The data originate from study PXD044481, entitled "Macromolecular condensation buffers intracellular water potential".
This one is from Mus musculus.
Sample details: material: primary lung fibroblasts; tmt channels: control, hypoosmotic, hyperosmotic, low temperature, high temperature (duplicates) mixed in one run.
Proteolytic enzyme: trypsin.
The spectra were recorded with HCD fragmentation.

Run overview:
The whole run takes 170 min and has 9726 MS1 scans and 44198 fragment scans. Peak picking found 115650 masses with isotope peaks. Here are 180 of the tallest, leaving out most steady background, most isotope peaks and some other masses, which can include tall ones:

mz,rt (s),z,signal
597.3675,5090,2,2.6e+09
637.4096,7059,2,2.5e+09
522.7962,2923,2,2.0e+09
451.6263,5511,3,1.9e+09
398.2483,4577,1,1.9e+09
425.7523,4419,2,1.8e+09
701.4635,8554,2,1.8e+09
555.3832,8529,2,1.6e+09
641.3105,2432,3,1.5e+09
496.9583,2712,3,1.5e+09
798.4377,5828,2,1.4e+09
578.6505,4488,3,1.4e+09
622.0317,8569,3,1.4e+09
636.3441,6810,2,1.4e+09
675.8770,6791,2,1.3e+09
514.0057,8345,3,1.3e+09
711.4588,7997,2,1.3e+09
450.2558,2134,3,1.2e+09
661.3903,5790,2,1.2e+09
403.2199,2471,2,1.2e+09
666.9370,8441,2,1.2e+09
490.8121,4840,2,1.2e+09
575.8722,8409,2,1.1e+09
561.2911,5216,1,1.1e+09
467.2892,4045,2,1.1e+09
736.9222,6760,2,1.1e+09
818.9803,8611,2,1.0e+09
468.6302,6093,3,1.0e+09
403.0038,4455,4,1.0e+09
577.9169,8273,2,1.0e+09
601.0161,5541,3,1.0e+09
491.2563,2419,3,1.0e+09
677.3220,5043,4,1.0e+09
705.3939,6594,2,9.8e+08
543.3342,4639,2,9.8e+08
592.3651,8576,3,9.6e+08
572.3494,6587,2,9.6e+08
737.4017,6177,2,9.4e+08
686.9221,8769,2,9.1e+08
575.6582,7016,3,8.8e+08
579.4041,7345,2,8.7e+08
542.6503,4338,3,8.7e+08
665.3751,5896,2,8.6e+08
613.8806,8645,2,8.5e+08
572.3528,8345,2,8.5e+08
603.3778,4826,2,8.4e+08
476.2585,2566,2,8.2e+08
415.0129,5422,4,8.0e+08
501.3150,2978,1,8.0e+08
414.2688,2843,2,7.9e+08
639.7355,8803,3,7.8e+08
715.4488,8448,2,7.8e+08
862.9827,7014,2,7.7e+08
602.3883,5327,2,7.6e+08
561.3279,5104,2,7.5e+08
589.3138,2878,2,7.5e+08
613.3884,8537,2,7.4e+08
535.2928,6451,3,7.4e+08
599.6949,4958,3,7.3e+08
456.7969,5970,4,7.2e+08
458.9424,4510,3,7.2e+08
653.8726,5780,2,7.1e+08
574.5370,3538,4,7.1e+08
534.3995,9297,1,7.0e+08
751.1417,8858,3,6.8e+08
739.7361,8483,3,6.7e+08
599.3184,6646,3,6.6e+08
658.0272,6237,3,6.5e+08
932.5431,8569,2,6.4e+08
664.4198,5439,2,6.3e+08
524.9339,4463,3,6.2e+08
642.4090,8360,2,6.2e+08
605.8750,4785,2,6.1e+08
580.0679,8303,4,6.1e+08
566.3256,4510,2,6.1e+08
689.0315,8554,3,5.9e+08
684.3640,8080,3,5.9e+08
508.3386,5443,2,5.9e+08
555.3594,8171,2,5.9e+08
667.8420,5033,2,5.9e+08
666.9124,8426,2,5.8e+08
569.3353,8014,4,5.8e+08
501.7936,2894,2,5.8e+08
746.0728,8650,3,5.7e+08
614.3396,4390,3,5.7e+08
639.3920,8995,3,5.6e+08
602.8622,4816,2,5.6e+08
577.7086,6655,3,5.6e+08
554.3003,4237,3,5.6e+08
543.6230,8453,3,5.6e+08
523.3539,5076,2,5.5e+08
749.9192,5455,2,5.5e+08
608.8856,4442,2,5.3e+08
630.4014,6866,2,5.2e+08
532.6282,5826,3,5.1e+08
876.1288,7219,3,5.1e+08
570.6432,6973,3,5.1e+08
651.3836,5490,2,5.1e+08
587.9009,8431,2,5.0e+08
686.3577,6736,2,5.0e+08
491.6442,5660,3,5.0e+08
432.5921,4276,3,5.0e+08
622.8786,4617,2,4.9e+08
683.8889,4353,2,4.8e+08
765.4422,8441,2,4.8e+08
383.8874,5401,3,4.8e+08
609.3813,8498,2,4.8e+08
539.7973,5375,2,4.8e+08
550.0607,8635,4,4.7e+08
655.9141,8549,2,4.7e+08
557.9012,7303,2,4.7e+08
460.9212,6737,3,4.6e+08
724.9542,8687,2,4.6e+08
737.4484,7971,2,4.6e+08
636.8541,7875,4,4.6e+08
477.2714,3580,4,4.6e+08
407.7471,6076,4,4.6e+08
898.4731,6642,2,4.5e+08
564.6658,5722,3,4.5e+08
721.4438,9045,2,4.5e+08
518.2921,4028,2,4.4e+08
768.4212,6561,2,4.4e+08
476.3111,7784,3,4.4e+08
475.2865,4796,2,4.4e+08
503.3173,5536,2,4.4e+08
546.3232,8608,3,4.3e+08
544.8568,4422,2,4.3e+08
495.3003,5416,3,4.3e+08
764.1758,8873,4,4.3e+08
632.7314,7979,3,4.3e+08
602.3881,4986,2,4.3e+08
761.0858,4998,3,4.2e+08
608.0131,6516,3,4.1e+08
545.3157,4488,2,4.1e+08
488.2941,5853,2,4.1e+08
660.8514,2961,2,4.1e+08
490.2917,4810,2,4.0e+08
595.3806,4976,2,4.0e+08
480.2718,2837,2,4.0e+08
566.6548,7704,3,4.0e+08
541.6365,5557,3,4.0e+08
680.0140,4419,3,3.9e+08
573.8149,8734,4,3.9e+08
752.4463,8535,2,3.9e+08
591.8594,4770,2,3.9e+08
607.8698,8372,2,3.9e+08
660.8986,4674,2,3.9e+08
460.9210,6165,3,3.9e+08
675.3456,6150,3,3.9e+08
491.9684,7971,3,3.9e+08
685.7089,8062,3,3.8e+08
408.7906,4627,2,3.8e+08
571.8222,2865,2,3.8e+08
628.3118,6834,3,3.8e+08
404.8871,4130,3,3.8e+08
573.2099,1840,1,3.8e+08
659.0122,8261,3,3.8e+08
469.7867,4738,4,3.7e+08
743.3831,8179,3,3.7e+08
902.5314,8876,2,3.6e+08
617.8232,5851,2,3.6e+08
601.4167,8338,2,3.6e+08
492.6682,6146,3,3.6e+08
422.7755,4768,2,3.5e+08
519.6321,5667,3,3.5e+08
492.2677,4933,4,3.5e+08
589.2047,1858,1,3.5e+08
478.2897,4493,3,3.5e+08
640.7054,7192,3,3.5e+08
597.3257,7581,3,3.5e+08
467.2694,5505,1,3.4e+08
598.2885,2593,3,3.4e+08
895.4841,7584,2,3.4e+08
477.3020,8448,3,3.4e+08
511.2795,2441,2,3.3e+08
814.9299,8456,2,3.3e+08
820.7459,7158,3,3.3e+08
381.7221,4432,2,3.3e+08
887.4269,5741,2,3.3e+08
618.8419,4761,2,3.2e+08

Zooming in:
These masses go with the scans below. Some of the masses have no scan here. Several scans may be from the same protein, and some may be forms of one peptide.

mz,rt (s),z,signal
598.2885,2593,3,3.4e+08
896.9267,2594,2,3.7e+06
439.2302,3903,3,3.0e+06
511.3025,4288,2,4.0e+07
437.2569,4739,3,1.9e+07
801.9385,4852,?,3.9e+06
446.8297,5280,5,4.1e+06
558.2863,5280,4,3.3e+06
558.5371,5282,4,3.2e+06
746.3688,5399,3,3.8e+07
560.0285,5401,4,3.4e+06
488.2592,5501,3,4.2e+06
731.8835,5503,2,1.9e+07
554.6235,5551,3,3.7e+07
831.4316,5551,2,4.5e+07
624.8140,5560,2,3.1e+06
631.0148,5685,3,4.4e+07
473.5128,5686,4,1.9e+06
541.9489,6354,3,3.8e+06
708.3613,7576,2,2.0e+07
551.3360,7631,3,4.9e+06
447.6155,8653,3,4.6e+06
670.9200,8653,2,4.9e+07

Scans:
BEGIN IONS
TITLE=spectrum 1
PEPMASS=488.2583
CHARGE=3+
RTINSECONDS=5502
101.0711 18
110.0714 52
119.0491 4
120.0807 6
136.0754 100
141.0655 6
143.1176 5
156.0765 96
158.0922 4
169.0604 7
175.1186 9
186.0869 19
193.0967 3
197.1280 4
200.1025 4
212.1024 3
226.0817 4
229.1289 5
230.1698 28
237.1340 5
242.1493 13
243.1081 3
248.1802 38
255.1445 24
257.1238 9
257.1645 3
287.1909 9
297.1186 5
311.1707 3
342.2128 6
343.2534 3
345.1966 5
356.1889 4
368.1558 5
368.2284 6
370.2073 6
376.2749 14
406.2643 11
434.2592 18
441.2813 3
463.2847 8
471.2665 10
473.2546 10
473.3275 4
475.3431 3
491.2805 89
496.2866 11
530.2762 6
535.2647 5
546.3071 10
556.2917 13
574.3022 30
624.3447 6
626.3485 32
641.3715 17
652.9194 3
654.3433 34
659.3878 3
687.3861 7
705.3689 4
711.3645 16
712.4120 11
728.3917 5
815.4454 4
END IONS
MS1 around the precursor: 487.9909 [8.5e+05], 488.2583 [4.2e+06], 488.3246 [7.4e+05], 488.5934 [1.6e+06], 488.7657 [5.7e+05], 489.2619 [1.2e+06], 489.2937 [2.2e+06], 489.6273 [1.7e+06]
Proposed peptide: [TMT6plex]-GFGYGQGAGALVH
Conf.: 99%
Fragment ions: 101.0711 imm. Q, 110.0714 imm. H, 120.0807 imm. F, 136.0754 imm. Y, 156.0765 y1, 158.0922 GQ-28 internal, 186.0869 GQ internal, 200.1025 AGA internal, 230.1698 intact tag, 237.1340 y2-18, 242.1493 GAL internal, 243.1081 GQG internal, 255.1445 y2, 257.1238 QGA internal, 287.1909 b1, 368.2284 y3, 406.2643 a2, 434.2592 b2, 463.2847 a3, 491.2805 b3, 496.2866 y5, 624.3447 y7, 626.3485 a4, 654.3433 b4, 711.3645 b5

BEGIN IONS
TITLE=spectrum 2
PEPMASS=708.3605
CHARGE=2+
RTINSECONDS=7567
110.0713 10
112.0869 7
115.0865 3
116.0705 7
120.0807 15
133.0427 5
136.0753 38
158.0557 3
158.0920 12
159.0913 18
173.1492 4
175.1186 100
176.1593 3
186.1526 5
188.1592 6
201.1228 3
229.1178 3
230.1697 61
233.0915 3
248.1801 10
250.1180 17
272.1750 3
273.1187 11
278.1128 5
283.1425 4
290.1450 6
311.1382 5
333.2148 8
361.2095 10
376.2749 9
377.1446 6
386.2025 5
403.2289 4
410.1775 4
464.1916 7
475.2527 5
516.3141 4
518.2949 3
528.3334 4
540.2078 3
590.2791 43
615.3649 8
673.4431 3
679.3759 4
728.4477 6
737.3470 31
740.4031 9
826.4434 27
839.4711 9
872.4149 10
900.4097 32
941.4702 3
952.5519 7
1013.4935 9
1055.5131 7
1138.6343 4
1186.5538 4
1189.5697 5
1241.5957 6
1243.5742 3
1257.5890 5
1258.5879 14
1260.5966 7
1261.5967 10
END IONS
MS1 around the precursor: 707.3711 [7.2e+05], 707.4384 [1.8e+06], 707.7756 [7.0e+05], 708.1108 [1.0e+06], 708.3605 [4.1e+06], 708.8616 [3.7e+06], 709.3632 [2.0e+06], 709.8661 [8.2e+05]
Proposed peptide: [TMT6plex]-MNDFYILDR
Conf.: 99%
Fragment ions: 112.0869 imm. R-17, 120.0807 imm. F, 136.0753 imm. Y, 158.0920 y1-17, 175.1186 y1, 201.1228 LD-28 internal, 229.1178 LD internal, 230.1697 intact tag, 273.1187 y2-17, 283.1425 FY-28 internal, 290.1450 y2, 311.1382 FY internal, 333.2148 a1, 361.2095 b1, 377.1446 NDF internal, 386.2025 y3-17, 403.2289 y3, 475.2527 b2, 516.3141 y4, 540.2078 NDFY internal, 590.2791 b3, 679.3759 y5, 737.3470 b4, 826.4434 y6, 872.4149 a5, 900.4097 b5, 941.4702 y7, 1013.4935 b6, 1055.5131 y8, 1241.5957 b8

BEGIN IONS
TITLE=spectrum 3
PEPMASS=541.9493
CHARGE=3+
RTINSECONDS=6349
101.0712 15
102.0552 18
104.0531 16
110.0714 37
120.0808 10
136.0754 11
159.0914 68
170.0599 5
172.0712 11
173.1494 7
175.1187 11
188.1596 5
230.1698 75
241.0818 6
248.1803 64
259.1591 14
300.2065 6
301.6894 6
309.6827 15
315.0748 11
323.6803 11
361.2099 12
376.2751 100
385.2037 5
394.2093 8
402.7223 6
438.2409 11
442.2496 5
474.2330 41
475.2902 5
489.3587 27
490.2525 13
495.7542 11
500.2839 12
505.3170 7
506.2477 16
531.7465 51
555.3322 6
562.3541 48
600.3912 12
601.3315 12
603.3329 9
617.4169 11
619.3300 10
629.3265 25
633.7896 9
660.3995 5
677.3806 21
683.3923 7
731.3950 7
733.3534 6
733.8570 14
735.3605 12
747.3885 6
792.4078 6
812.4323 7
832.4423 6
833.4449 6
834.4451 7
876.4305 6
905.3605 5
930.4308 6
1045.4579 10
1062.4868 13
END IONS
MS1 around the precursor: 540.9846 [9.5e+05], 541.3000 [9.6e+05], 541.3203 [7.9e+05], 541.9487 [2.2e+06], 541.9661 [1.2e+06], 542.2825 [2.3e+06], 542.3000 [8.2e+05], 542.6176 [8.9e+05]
Proposed peptide: [TMT6plex]-MREWDDWK[TMT6plex]
Conf.: 99%
Fragment ions: 102.0552 imm. E, 104.0531 imm. M, 159.0914 imm. W, 230.1698 intact tag, 259.1591 b2^2, 323.6803 b3^2, 361.2099 b1, 376.2751 y1, 474.2330 b5^2, 500.2839 b2-17, 531.7465 b6^2, 562.3541 y2, 629.3265 b3-17, 677.3806 y3, 792.4078 y4, 930.4308 b5-17, 1045.4579 b6-17, 1062.4868 b6

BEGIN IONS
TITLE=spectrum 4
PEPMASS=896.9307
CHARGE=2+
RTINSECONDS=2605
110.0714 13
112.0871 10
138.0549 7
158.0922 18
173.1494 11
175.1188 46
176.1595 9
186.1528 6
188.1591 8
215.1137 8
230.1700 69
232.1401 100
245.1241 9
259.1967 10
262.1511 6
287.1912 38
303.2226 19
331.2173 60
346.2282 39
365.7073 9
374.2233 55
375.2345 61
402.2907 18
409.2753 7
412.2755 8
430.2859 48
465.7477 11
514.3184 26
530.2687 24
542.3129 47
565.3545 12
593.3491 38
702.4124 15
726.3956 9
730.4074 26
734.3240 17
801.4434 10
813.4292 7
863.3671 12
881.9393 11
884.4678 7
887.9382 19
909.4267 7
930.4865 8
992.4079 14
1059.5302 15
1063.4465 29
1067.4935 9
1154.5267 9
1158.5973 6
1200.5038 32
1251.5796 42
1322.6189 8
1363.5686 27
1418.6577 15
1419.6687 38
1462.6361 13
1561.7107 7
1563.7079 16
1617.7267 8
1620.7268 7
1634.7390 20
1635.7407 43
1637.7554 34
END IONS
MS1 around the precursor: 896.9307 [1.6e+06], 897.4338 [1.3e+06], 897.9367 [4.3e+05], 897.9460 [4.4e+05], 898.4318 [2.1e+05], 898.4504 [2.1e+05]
Proposed peptide: [TMT6plex]-TVYHAEEVQC[Carbamidomethyl]DGR
Conf.: 99%
Fragment ions: 110.0714 imm. H, 112.0871 imm. R-17, 158.0922 y1-17, 175.1188 y1, 215.1137 y2-17, 230.1700 intact tag, 232.1401 y2, 303.2226 a1, 331.2173 b1, 402.2907 a2, 412.2755 b2-18, 430.2859 b2, 465.7477 b6^2, 530.2687 b7^2, 565.3545 a3, 593.3491 b3, 702.4124 a4, 730.4074 b4, 734.3240 y6, 801.4434 b5, 863.3671 y7, 930.4865 b6, 992.4079 y8, 1059.5302 b7, 1063.4465 y9, 1158.5973 b8, 1200.5038 y10, 1363.5686 y11, 1462.6361 y12, 1561.7107 b11
Apparently also in the isolation window: [TMT6plex]-GSPAPSSASSSASDLSR (2+, m/z 896.94): 262.1511 y2, 374.2233 b2, 375.2345 y3, 542.3129 b4, 726.3956 b6, 813.4292 b7, 884.4678 b8, 909.4267 y9, 1067.4935 y11, 1154.5267 y12, 1251.5796 y13, 1322.6189 y14, 1418.6577 b14, 1419.6687 y15

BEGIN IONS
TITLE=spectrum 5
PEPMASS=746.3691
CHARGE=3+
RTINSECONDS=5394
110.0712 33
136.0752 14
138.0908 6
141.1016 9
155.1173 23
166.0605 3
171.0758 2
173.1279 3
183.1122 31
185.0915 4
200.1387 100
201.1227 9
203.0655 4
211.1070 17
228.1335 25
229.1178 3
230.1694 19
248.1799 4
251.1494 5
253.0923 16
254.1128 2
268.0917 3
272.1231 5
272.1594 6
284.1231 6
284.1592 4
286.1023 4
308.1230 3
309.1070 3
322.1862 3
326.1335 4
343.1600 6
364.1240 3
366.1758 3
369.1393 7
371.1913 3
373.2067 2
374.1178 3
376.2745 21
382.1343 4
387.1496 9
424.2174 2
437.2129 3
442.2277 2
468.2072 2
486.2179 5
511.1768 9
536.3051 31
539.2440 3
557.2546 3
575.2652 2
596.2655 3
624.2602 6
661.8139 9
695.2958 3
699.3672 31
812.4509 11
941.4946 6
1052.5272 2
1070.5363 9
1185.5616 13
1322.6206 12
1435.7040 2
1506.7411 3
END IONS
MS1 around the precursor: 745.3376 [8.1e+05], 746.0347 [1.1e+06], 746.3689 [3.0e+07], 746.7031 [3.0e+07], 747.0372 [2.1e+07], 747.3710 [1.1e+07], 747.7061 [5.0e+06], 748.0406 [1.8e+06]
Proposed peptide: NLDSTTVAIHDEEIYC[Carbamidomethyl]K[TMT6plex]
Conf.: 99%
Fragment ions: 110.0712 imm. H, 136.0752 imm. Y, 173.1279 TV-28 internal, 183.1122 TV-18 internal, 200.1387 a2, 201.1227 TV internal, 203.0655 DS internal, 211.1070 b2-17, 228.1335 b2, 229.1178 LD internal, 230.1694 intact tag, 251.1494 IH internal, 253.0923 HD internal, 272.1594 TVA internal, 322.1862 AIH internal, 326.1335 b3-17, 343.1600 b3, 364.1240 HDE-18 internal, 366.1758 IHD internal, 373.2067 TTVA internal, 374.1178 DEE internal, 376.2745 y1, 382.1343 HDE internal, 437.2129 AIHD internal, 511.1768 HDEE internal, 536.3051 y2, 661.8139 y8^2, 699.3672 y3, 812.4509 y4, 941.4946 y5, 1052.5272 b10, 1070.5363 y6, 1185.5616 y7, 1322.6206 y8, 1435.7040 y9, 1506.7411 y10

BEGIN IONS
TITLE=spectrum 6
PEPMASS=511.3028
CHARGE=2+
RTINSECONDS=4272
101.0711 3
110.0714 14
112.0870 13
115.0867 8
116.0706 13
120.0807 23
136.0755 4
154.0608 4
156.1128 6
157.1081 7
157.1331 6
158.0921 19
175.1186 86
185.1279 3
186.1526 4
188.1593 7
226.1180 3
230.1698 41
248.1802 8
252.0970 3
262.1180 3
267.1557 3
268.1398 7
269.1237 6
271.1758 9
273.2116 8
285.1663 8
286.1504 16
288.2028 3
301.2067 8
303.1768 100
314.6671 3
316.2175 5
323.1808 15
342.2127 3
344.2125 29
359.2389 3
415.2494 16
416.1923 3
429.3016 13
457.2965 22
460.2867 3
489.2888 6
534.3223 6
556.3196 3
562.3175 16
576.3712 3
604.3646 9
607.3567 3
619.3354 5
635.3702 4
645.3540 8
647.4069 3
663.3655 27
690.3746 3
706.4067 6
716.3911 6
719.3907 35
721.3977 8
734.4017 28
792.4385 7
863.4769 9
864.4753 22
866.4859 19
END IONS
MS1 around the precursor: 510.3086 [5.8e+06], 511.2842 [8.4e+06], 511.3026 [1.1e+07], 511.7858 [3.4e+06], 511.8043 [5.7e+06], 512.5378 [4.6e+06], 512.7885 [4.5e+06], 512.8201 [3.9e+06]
Proposed peptide: [TMT6plex]-ANFTAIR
Conf.: 99%
Fragment ions: 112.0870 imm. R-17, 120.0807 imm. F, 157.1081 y1-18, 158.0921 y1-17, 175.1186 y1, 230.1698 intact tag, 271.1758 y2-17, 273.2116 a1, 288.2028 y2, 301.2067 b1, 342.2127 y3-17, 359.2389 y3, 415.2494 b2, 460.2867 y4, 534.3223 a3, 562.3175 b3, 607.3567 y5, 635.3702 a4, 645.3540 b4-18, 663.3655 b4, 706.4067 a5, 716.3911 b5-18, 721.3977 y6, 734.4017 b5

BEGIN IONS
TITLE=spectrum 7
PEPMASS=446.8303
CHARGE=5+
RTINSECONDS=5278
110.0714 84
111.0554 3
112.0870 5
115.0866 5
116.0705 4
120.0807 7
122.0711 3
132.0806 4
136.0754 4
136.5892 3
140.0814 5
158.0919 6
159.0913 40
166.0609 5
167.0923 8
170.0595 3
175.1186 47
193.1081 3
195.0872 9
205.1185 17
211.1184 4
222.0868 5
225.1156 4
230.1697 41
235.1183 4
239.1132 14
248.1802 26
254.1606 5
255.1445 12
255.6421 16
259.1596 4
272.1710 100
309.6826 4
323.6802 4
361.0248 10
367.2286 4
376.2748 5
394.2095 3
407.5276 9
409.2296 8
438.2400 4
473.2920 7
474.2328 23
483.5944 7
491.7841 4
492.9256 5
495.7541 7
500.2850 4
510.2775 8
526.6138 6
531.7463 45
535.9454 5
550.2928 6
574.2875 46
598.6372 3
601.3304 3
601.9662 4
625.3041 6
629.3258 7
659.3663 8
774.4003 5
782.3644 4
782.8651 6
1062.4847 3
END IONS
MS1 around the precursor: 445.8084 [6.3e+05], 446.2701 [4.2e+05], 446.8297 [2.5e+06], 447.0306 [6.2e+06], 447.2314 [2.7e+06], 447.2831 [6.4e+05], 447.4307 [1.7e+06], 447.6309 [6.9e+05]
Relative to scan 3, the neutral mass is about 606.29 Da heavier. Shared peaks include that scan's b2^2, b3^2, b5^2, b6 and b6^2.
Proposed peptide: [TMT6plex]-MREWDDWK[TMT6plex]DTHPR
Conf.: 99%
Fragment ions: 110.0714 imm. H, 112.0870 imm. R-17, 136.5892 y2^2, 158.0919 y1-17, 159.0913 imm. W, 175.1186 y1, 205.1185 y3^2, 211.1184 TH-28 internal, 230.1697 intact tag, 235.1183 HP internal, 239.1132 TH internal, 254.1606 y2-18, 255.1445 y2-17, 255.6421 y4^2, 259.1596 b2^2, 272.1710 y2, 323.6802 b3^2, 409.2296 y3, 473.2920 K[TMT6plex]D internal, 474.2328 b5^2, 491.7841 y6^2, 500.2850 b2-17, 510.2775 y4, 531.7463 b6^2, 535.9454 b8^3, 574.2875 b9^3, 625.3041 y5, 629.3258 b3-17, 659.3663 DWK[TMT6plex] internal, 774.4003 DDWK[TMT6plex] internal, 1062.4847 b6

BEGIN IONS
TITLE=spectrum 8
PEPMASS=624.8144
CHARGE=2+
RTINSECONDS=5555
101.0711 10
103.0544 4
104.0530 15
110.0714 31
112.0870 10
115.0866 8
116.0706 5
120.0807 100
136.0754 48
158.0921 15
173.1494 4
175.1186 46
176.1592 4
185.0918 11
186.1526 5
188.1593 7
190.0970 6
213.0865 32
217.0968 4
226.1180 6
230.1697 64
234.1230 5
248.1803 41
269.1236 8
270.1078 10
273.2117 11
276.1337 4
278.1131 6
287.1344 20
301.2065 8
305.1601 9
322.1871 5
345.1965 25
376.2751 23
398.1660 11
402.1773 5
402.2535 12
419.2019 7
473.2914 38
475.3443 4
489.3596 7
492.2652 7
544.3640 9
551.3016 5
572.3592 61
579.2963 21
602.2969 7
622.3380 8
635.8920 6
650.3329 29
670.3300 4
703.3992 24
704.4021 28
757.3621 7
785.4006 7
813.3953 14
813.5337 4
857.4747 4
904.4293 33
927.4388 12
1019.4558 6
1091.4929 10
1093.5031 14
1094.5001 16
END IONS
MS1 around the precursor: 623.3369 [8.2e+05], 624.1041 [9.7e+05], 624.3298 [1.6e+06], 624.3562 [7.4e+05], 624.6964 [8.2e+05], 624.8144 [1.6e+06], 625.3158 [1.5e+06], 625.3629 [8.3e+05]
Proposed peptide: [TMT6plex]-DFSAYNFR
Conf.: 99%
Fragment ions: 112.0870 imm. R-17, 120.0807 imm. F, 136.0754 imm. Y, 158.0921 y1-17, 175.1186 y1, 230.1697 intact tag, 305.1601 y2-17, 322.1871 y2, 345.1965 b1, 419.2019 y3-17, 492.2652 b2, 551.3016 a3, 579.2963 b3, 622.3380 a4, 650.3329 b4, 670.3300 y5, 757.3621 y6, 785.4006 a5, 813.3953 b5, 904.4293 y7, 927.4388 b6

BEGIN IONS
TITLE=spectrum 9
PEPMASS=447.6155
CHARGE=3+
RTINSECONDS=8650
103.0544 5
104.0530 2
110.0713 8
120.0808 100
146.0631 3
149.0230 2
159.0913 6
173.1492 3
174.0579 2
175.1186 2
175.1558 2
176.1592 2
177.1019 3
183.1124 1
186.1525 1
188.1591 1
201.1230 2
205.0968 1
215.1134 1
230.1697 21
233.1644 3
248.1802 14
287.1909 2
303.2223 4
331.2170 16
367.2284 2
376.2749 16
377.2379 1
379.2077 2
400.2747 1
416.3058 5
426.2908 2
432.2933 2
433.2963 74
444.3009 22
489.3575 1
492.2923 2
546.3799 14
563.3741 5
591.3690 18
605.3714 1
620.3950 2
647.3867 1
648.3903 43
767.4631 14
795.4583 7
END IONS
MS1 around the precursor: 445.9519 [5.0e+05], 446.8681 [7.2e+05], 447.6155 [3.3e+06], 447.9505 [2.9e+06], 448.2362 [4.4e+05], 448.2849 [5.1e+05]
Proposed peptide: [TMT6plex]-TLFGFLGK[TMT6plex]
Conf.: 99%
Fragment ions: 120.0808 imm. F, 177.1019 FG-28 internal, 205.0968 FG internal, 230.1697 intact tag, 303.2223 a1, 331.2170 b1, 367.2284 y5-17^2, 376.2749 y1, 416.3058 a2, 426.2908 b2-18, 433.2963 y2, 444.3009 b2, 546.3799 y3, 563.3741 a3, 591.3690 b3, 620.3950 a4, 648.3903 b4, 767.4631 a5, 795.4583 b5

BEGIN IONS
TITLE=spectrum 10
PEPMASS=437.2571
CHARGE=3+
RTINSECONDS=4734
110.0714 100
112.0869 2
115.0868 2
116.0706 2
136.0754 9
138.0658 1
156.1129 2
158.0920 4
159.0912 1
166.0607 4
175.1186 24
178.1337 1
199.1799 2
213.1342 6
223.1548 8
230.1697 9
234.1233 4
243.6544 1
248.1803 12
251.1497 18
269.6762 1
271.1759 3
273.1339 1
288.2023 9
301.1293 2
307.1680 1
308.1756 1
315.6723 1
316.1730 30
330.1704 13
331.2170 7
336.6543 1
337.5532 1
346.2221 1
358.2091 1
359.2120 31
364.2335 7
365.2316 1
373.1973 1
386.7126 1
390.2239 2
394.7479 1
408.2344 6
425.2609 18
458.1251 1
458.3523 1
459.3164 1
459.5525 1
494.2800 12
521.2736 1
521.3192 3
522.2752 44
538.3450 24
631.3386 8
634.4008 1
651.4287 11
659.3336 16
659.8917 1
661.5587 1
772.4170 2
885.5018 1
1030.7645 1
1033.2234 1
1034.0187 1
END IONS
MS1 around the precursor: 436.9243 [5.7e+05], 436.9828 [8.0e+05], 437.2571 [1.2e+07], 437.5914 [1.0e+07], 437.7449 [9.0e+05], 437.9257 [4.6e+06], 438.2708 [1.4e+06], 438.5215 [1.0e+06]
Proposed peptide: [TMT6plex]-EYHLLHLR
Conf.: 99%
Fragment ions: 110.0714 imm. H, 112.0869 imm. R-17, 136.0754 imm. Y, 158.0920 y1-17, 175.1186 y1, 213.1342 y3^2, 223.1548 HL-28 internal, 230.1697 intact tag, 251.1497 HL internal, 269.6762 y4^2, 271.1759 y2-17, 273.1339 YH-28 internal, 288.2023 y2, 301.1293 YH internal, 330.1704 b3^2, 331.2170 a1, 359.2120 b1, 364.2335 HLL internal, 386.7126 b4^2, 394.7479 y6^2, 408.2344 y3-17, 425.2609 y3, 494.2800 a2, 521.3192 y4-17, 522.2752 b2, 538.3450 y4, 631.3386 a3, 634.4008 y5-17, 651.4287 y5, 659.3336 b3, 772.4170 b4, 885.5018 b5

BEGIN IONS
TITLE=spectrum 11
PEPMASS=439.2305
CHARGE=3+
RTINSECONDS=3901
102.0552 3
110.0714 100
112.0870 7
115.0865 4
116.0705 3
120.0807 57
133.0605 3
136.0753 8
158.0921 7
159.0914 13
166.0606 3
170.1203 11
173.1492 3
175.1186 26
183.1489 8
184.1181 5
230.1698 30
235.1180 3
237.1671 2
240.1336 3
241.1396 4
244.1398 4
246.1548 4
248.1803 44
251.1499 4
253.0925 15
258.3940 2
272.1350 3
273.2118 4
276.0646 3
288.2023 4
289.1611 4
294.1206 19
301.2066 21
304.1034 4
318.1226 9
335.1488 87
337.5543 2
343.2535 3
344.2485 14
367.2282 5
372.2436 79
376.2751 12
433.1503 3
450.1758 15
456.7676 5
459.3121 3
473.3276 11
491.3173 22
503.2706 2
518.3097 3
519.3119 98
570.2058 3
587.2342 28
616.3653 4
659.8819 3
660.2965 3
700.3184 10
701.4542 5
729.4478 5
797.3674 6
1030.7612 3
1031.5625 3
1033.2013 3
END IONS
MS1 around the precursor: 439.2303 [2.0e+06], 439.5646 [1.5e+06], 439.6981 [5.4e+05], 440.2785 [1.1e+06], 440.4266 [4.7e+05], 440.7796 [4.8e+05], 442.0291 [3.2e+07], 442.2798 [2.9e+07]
Proposed peptide: [TMT6plex]-AAFPLHDC[Carbamidomethyl]R
Conf.: 99%
Fragment ions: 110.0714 imm. H, 112.0870 imm. R-17, 120.0807 imm. F, 158.0921 y1-17, 175.1186 y1, 230.1698 intact tag, 251.1499 LH internal, 253.0925 HD internal, 273.2118 a1, 276.0646 DC[Carbamidomethyl] internal, 294.1206 y4^2, 301.2066 b1, 318.1226 y2-17, 335.1488 y2, 344.2485 a2, 372.2436 b2, 433.1503 y3-17, 450.1758 y3, 491.3173 a3, 519.3119 b3, 570.2058 y4-17, 587.2342 y4, 616.3653 b4, 700.3184 y5, 701.4542 a5, 729.4478 b5, 797.3674 y6

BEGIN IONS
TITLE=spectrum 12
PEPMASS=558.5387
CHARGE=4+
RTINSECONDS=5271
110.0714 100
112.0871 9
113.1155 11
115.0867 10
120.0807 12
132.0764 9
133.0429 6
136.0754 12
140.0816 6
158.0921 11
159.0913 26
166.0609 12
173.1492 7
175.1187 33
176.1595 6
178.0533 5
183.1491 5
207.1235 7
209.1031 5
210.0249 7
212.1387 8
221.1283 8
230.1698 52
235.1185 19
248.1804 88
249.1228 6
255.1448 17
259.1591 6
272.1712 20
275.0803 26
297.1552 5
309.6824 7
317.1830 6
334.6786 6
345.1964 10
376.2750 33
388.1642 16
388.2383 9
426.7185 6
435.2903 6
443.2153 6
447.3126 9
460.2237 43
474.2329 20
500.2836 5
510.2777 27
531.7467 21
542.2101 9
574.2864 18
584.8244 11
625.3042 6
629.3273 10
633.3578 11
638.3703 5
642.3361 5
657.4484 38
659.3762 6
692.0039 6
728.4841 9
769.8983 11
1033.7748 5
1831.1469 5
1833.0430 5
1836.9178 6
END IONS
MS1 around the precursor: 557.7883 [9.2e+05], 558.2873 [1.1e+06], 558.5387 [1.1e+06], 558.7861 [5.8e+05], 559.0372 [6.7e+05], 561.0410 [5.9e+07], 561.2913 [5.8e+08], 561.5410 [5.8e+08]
Proposed peptide: [TMT6plex]-MREWDDWK[TMT6plex]DTHPR isolated at M+1
Conf.: 99%
Fragment ions: 110.0714 imm. H, 112.0871 imm. R-17, 158.0921 y1-17, 159.0913 imm. W, 175.1187 y1, 230.1698 intact tag, 255.1448 y2-17, 259.1591 b2^2, 272.1712 y2, 474.2329 b5^2, 500.2836 b2-17, 510.2777 y4, 531.7467 b6^2, 574.2864 b9^3, 584.8244 y7^2, 625.3042 y5, 629.3273 b3-17, 642.3361 y8^2

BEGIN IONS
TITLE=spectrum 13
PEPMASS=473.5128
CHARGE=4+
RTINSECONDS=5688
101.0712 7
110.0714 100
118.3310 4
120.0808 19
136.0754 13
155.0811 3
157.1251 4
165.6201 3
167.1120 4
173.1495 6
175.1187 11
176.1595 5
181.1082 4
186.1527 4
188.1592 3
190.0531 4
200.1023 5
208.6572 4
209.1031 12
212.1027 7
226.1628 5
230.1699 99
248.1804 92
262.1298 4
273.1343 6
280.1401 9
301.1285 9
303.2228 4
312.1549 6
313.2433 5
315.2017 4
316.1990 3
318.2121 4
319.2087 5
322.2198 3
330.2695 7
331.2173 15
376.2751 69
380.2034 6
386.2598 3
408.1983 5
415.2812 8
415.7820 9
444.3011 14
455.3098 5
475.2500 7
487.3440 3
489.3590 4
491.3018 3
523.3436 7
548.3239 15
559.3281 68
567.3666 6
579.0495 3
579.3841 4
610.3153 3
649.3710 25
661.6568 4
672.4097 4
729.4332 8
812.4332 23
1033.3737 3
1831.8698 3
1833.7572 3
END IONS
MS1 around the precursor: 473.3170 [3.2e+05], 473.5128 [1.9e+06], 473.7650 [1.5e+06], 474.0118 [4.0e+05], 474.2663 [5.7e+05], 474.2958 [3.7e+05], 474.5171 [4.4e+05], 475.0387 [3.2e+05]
Proposed peptide: [TMT6plex]-TIDLGAAAHYTGDK[TMT6plex]
Conf.: 99%
Fragment ions: 110.0714 imm. H, 136.0754 imm. Y, 181.1082 AH-28 internal, 200.1023 GAA internal, 209.1031 AH internal, 230.1699 intact tag, 273.1343 HY-28 internal, 280.1401 AAH internal, 301.1285 HY internal, 303.2228 a1, 331.2173 b1, 376.2751 y1, 444.3011 b2, 475.2500 y6^2, 491.3018 y2, 548.3239 y3, 559.3281 b3, 610.3153 y10^2, 649.3710 y4, 672.4097 b4, 729.4332 b5, 812.4332 y5

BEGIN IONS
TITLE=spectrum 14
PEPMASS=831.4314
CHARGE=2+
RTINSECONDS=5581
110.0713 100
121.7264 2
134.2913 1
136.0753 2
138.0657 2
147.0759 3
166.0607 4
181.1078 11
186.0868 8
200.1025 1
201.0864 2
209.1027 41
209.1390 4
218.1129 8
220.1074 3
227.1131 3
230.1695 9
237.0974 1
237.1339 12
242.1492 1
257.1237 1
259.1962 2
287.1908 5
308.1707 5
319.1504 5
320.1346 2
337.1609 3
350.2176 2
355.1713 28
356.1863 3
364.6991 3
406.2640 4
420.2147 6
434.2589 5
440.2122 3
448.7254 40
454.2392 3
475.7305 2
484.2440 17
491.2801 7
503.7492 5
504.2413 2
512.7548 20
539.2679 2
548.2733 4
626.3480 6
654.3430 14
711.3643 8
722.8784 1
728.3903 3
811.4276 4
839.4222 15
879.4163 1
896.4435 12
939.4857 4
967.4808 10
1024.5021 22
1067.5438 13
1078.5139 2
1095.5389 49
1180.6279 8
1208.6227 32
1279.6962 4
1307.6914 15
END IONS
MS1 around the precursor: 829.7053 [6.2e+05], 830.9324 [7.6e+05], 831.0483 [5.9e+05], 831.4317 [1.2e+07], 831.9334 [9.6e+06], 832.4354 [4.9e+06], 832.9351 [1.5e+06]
Against scan 1, this peptide measures about 199.10 Da heavier. The peaks in common include that scan's b1, b2, b3, b4 and b5. Shifted by that mass: scan 1's y1 to 355.1713 (y3 here), y2 to 454.2392 (y4 here).
Proposed peptide: [TMT6plex]-GFGYGQGAGALVHAQ
Conf.: 99%
Fragment ions: 110.0713 imm. H, 136.0753 imm. Y, 147.0759 y1, 181.1078 HA-28 internal, 186.0868 GQ internal, 200.1025 y2-18, 201.0864 y2-17, 209.1027 HA internal, 209.1390 VH-28 internal, 218.1129 y2, 230.1695 intact tag, 237.1339 VH internal, 242.1492 GAL internal, 257.1237 QGA internal, 259.1962 a1, 287.1908 b1, 308.1707 VHA internal, 337.1609 y3-18, 350.2176 LVH internal, 355.1713 y3, 406.2640 a2, 434.2589 b2, 454.2392 y4, 491.2801 b3, 626.3480 a4, 654.3430 b4, 711.3643 b5, 722.8784 b13^2, 811.4276 a6, 839.4222 b6, 879.4163 b7-17, 896.4435 b7, 939.4857 a8, 967.4808 b8, 1024.5021 b9, 1067.5438 a10, 1078.5139 b10-17, 1095.5389 b10, 1180.6279 a11, 1208.6227 b11, 1279.6962 a12, 1307.6914 b12

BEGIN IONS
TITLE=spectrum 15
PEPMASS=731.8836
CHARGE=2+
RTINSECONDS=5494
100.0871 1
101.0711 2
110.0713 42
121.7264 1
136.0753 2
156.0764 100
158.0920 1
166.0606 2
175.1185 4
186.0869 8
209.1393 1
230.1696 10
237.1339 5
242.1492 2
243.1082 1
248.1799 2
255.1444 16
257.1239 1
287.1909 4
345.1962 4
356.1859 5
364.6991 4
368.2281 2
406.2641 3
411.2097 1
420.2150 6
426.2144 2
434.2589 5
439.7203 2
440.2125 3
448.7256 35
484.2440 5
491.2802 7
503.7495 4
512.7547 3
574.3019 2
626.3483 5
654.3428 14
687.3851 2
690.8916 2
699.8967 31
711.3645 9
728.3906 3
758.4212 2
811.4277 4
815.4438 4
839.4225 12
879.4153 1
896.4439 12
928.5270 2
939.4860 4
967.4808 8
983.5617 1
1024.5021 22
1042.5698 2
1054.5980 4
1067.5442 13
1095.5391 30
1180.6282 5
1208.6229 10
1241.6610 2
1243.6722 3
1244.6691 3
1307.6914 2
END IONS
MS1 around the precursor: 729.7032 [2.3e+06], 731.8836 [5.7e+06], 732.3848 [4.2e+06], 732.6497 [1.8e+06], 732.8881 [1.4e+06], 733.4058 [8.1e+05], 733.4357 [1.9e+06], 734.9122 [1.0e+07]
Same neutral mass as scan 1, in a different charge state and at about the same time. The peaks in common include that scan's b1, b2, b3, b4, b5, y1, y2 and y3.
Proposed peptide: [TMT6plex]-GFGYGQGAGALVH
Conf.: 99%
Fragment ions: 101.0711 imm. Q, 110.0713 imm. H, 136.0753 imm. Y, 156.0764 y1, 158.0920 GQ-28 internal, 186.0869 GQ internal, 230.1696 intact tag, 237.1339 y2-18, 242.1492 GAL internal, 243.1082 GQG internal, 255.1444 y2, 257.1239 QGA internal, 287.1909 b1, 368.2281 y3, 406.2641 a2, 434.2589 b2, 491.2802 b3, 626.3483 a4, 654.3428 b4, 711.3645 b5, 811.4277 a6, 839.4225 b6, 879.4153 b7-17, 896.4439 b7, 939.4860 a8, 967.4808 b8, 1024.5021 b9, 1067.5442 a10, 1095.5391 b10, 1180.6282 a11, 1208.6229 b11, 1307.6914 b12

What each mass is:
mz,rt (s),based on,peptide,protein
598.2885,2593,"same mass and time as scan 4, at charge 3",[TMT6plex]-TVYHAEEVQC[Carbamidomethyl]DGR,Csrp2
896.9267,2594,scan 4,[TMT6plex]-TVYHAEEVQC[Carbamidomethyl]DGR,Csrp2
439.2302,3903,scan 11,[TMT6plex]-AAFPLHDC[Carbamidomethyl]R,Ano6
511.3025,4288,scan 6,[TMT6plex]-ANFTAIR,Gosr1
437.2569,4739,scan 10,[TMT6plex]-EYHLLHLR,Igbp1
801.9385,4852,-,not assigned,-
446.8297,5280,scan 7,[TMT6plex]-MREWDDWK[TMT6plex]DTHPR,Igbp1
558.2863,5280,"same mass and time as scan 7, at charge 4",[TMT6plex]-MREWDDWK[TMT6plex]DTHPR,Igbp1
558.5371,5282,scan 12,[TMT6plex]-MREWDDWK[TMT6plex]DTHPR isolated at M+1,Igbp1
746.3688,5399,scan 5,NLDSTTVAIHDEEIYC[Carbamidomethyl]K[TMT6plex],Csrp2
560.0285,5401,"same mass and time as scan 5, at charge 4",NLDSTTVAIHDEEIYC[Carbamidomethyl]K[TMT6plex],Csrp2
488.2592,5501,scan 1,[TMT6plex]-GFGYGQGAGALVH,Csrp2
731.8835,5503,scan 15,[TMT6plex]-GFGYGQGAGALVH,Csrp2
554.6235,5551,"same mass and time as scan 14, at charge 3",[TMT6plex]-GFGYGQGAGALVHAQ,Csrp2
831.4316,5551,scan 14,[TMT6plex]-GFGYGQGAGALVHAQ,Csrp2
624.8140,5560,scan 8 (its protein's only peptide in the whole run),[TMT6plex]-DFSAYNFR,Ctso (rests on one peptide)
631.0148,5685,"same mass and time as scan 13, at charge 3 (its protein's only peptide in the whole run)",[TMT6plex]-TIDLGAAAHYTGDK[TMT6plex],Clint1 (rests on one peptide)
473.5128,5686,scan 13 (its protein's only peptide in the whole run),[TMT6plex]-TIDLGAAAHYTGDK[TMT6plex],Clint1 (rests on one peptide)
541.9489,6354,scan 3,[TMT6plex]-MREWDDWK[TMT6plex],Igbp1
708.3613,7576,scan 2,[TMT6plex]-MNDFYILDR,Ano6
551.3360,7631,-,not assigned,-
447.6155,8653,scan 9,[TMT6plex]-TLFGFLGK[TMT6plex],Srsf11
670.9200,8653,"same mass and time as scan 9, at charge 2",[TMT6plex]-TLFGFLGK[TMT6plex],Srsf11

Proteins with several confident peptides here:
- Scans 1, 4, 5, 14 and 15: 4 peptides of Cysteine and glycine-rich protein 2 (Csrp2, P97314). These scans cover residues 16-28, 43-59 and 179-193 of its 193 residues.
- Scans 2 and 11: 2 peptides of Anoctamin-6 (Ano6, Q6P9J9). These scans cover residues 192-200 and 244-252 of its 911 residues.
- Scans 3, 7, 10 and 12: 3 peptides of Immunoglobulin-binding protein 1 (Igbp1, Q61249). These scans cover residues 192-199 and 319-331 of its 340 residues.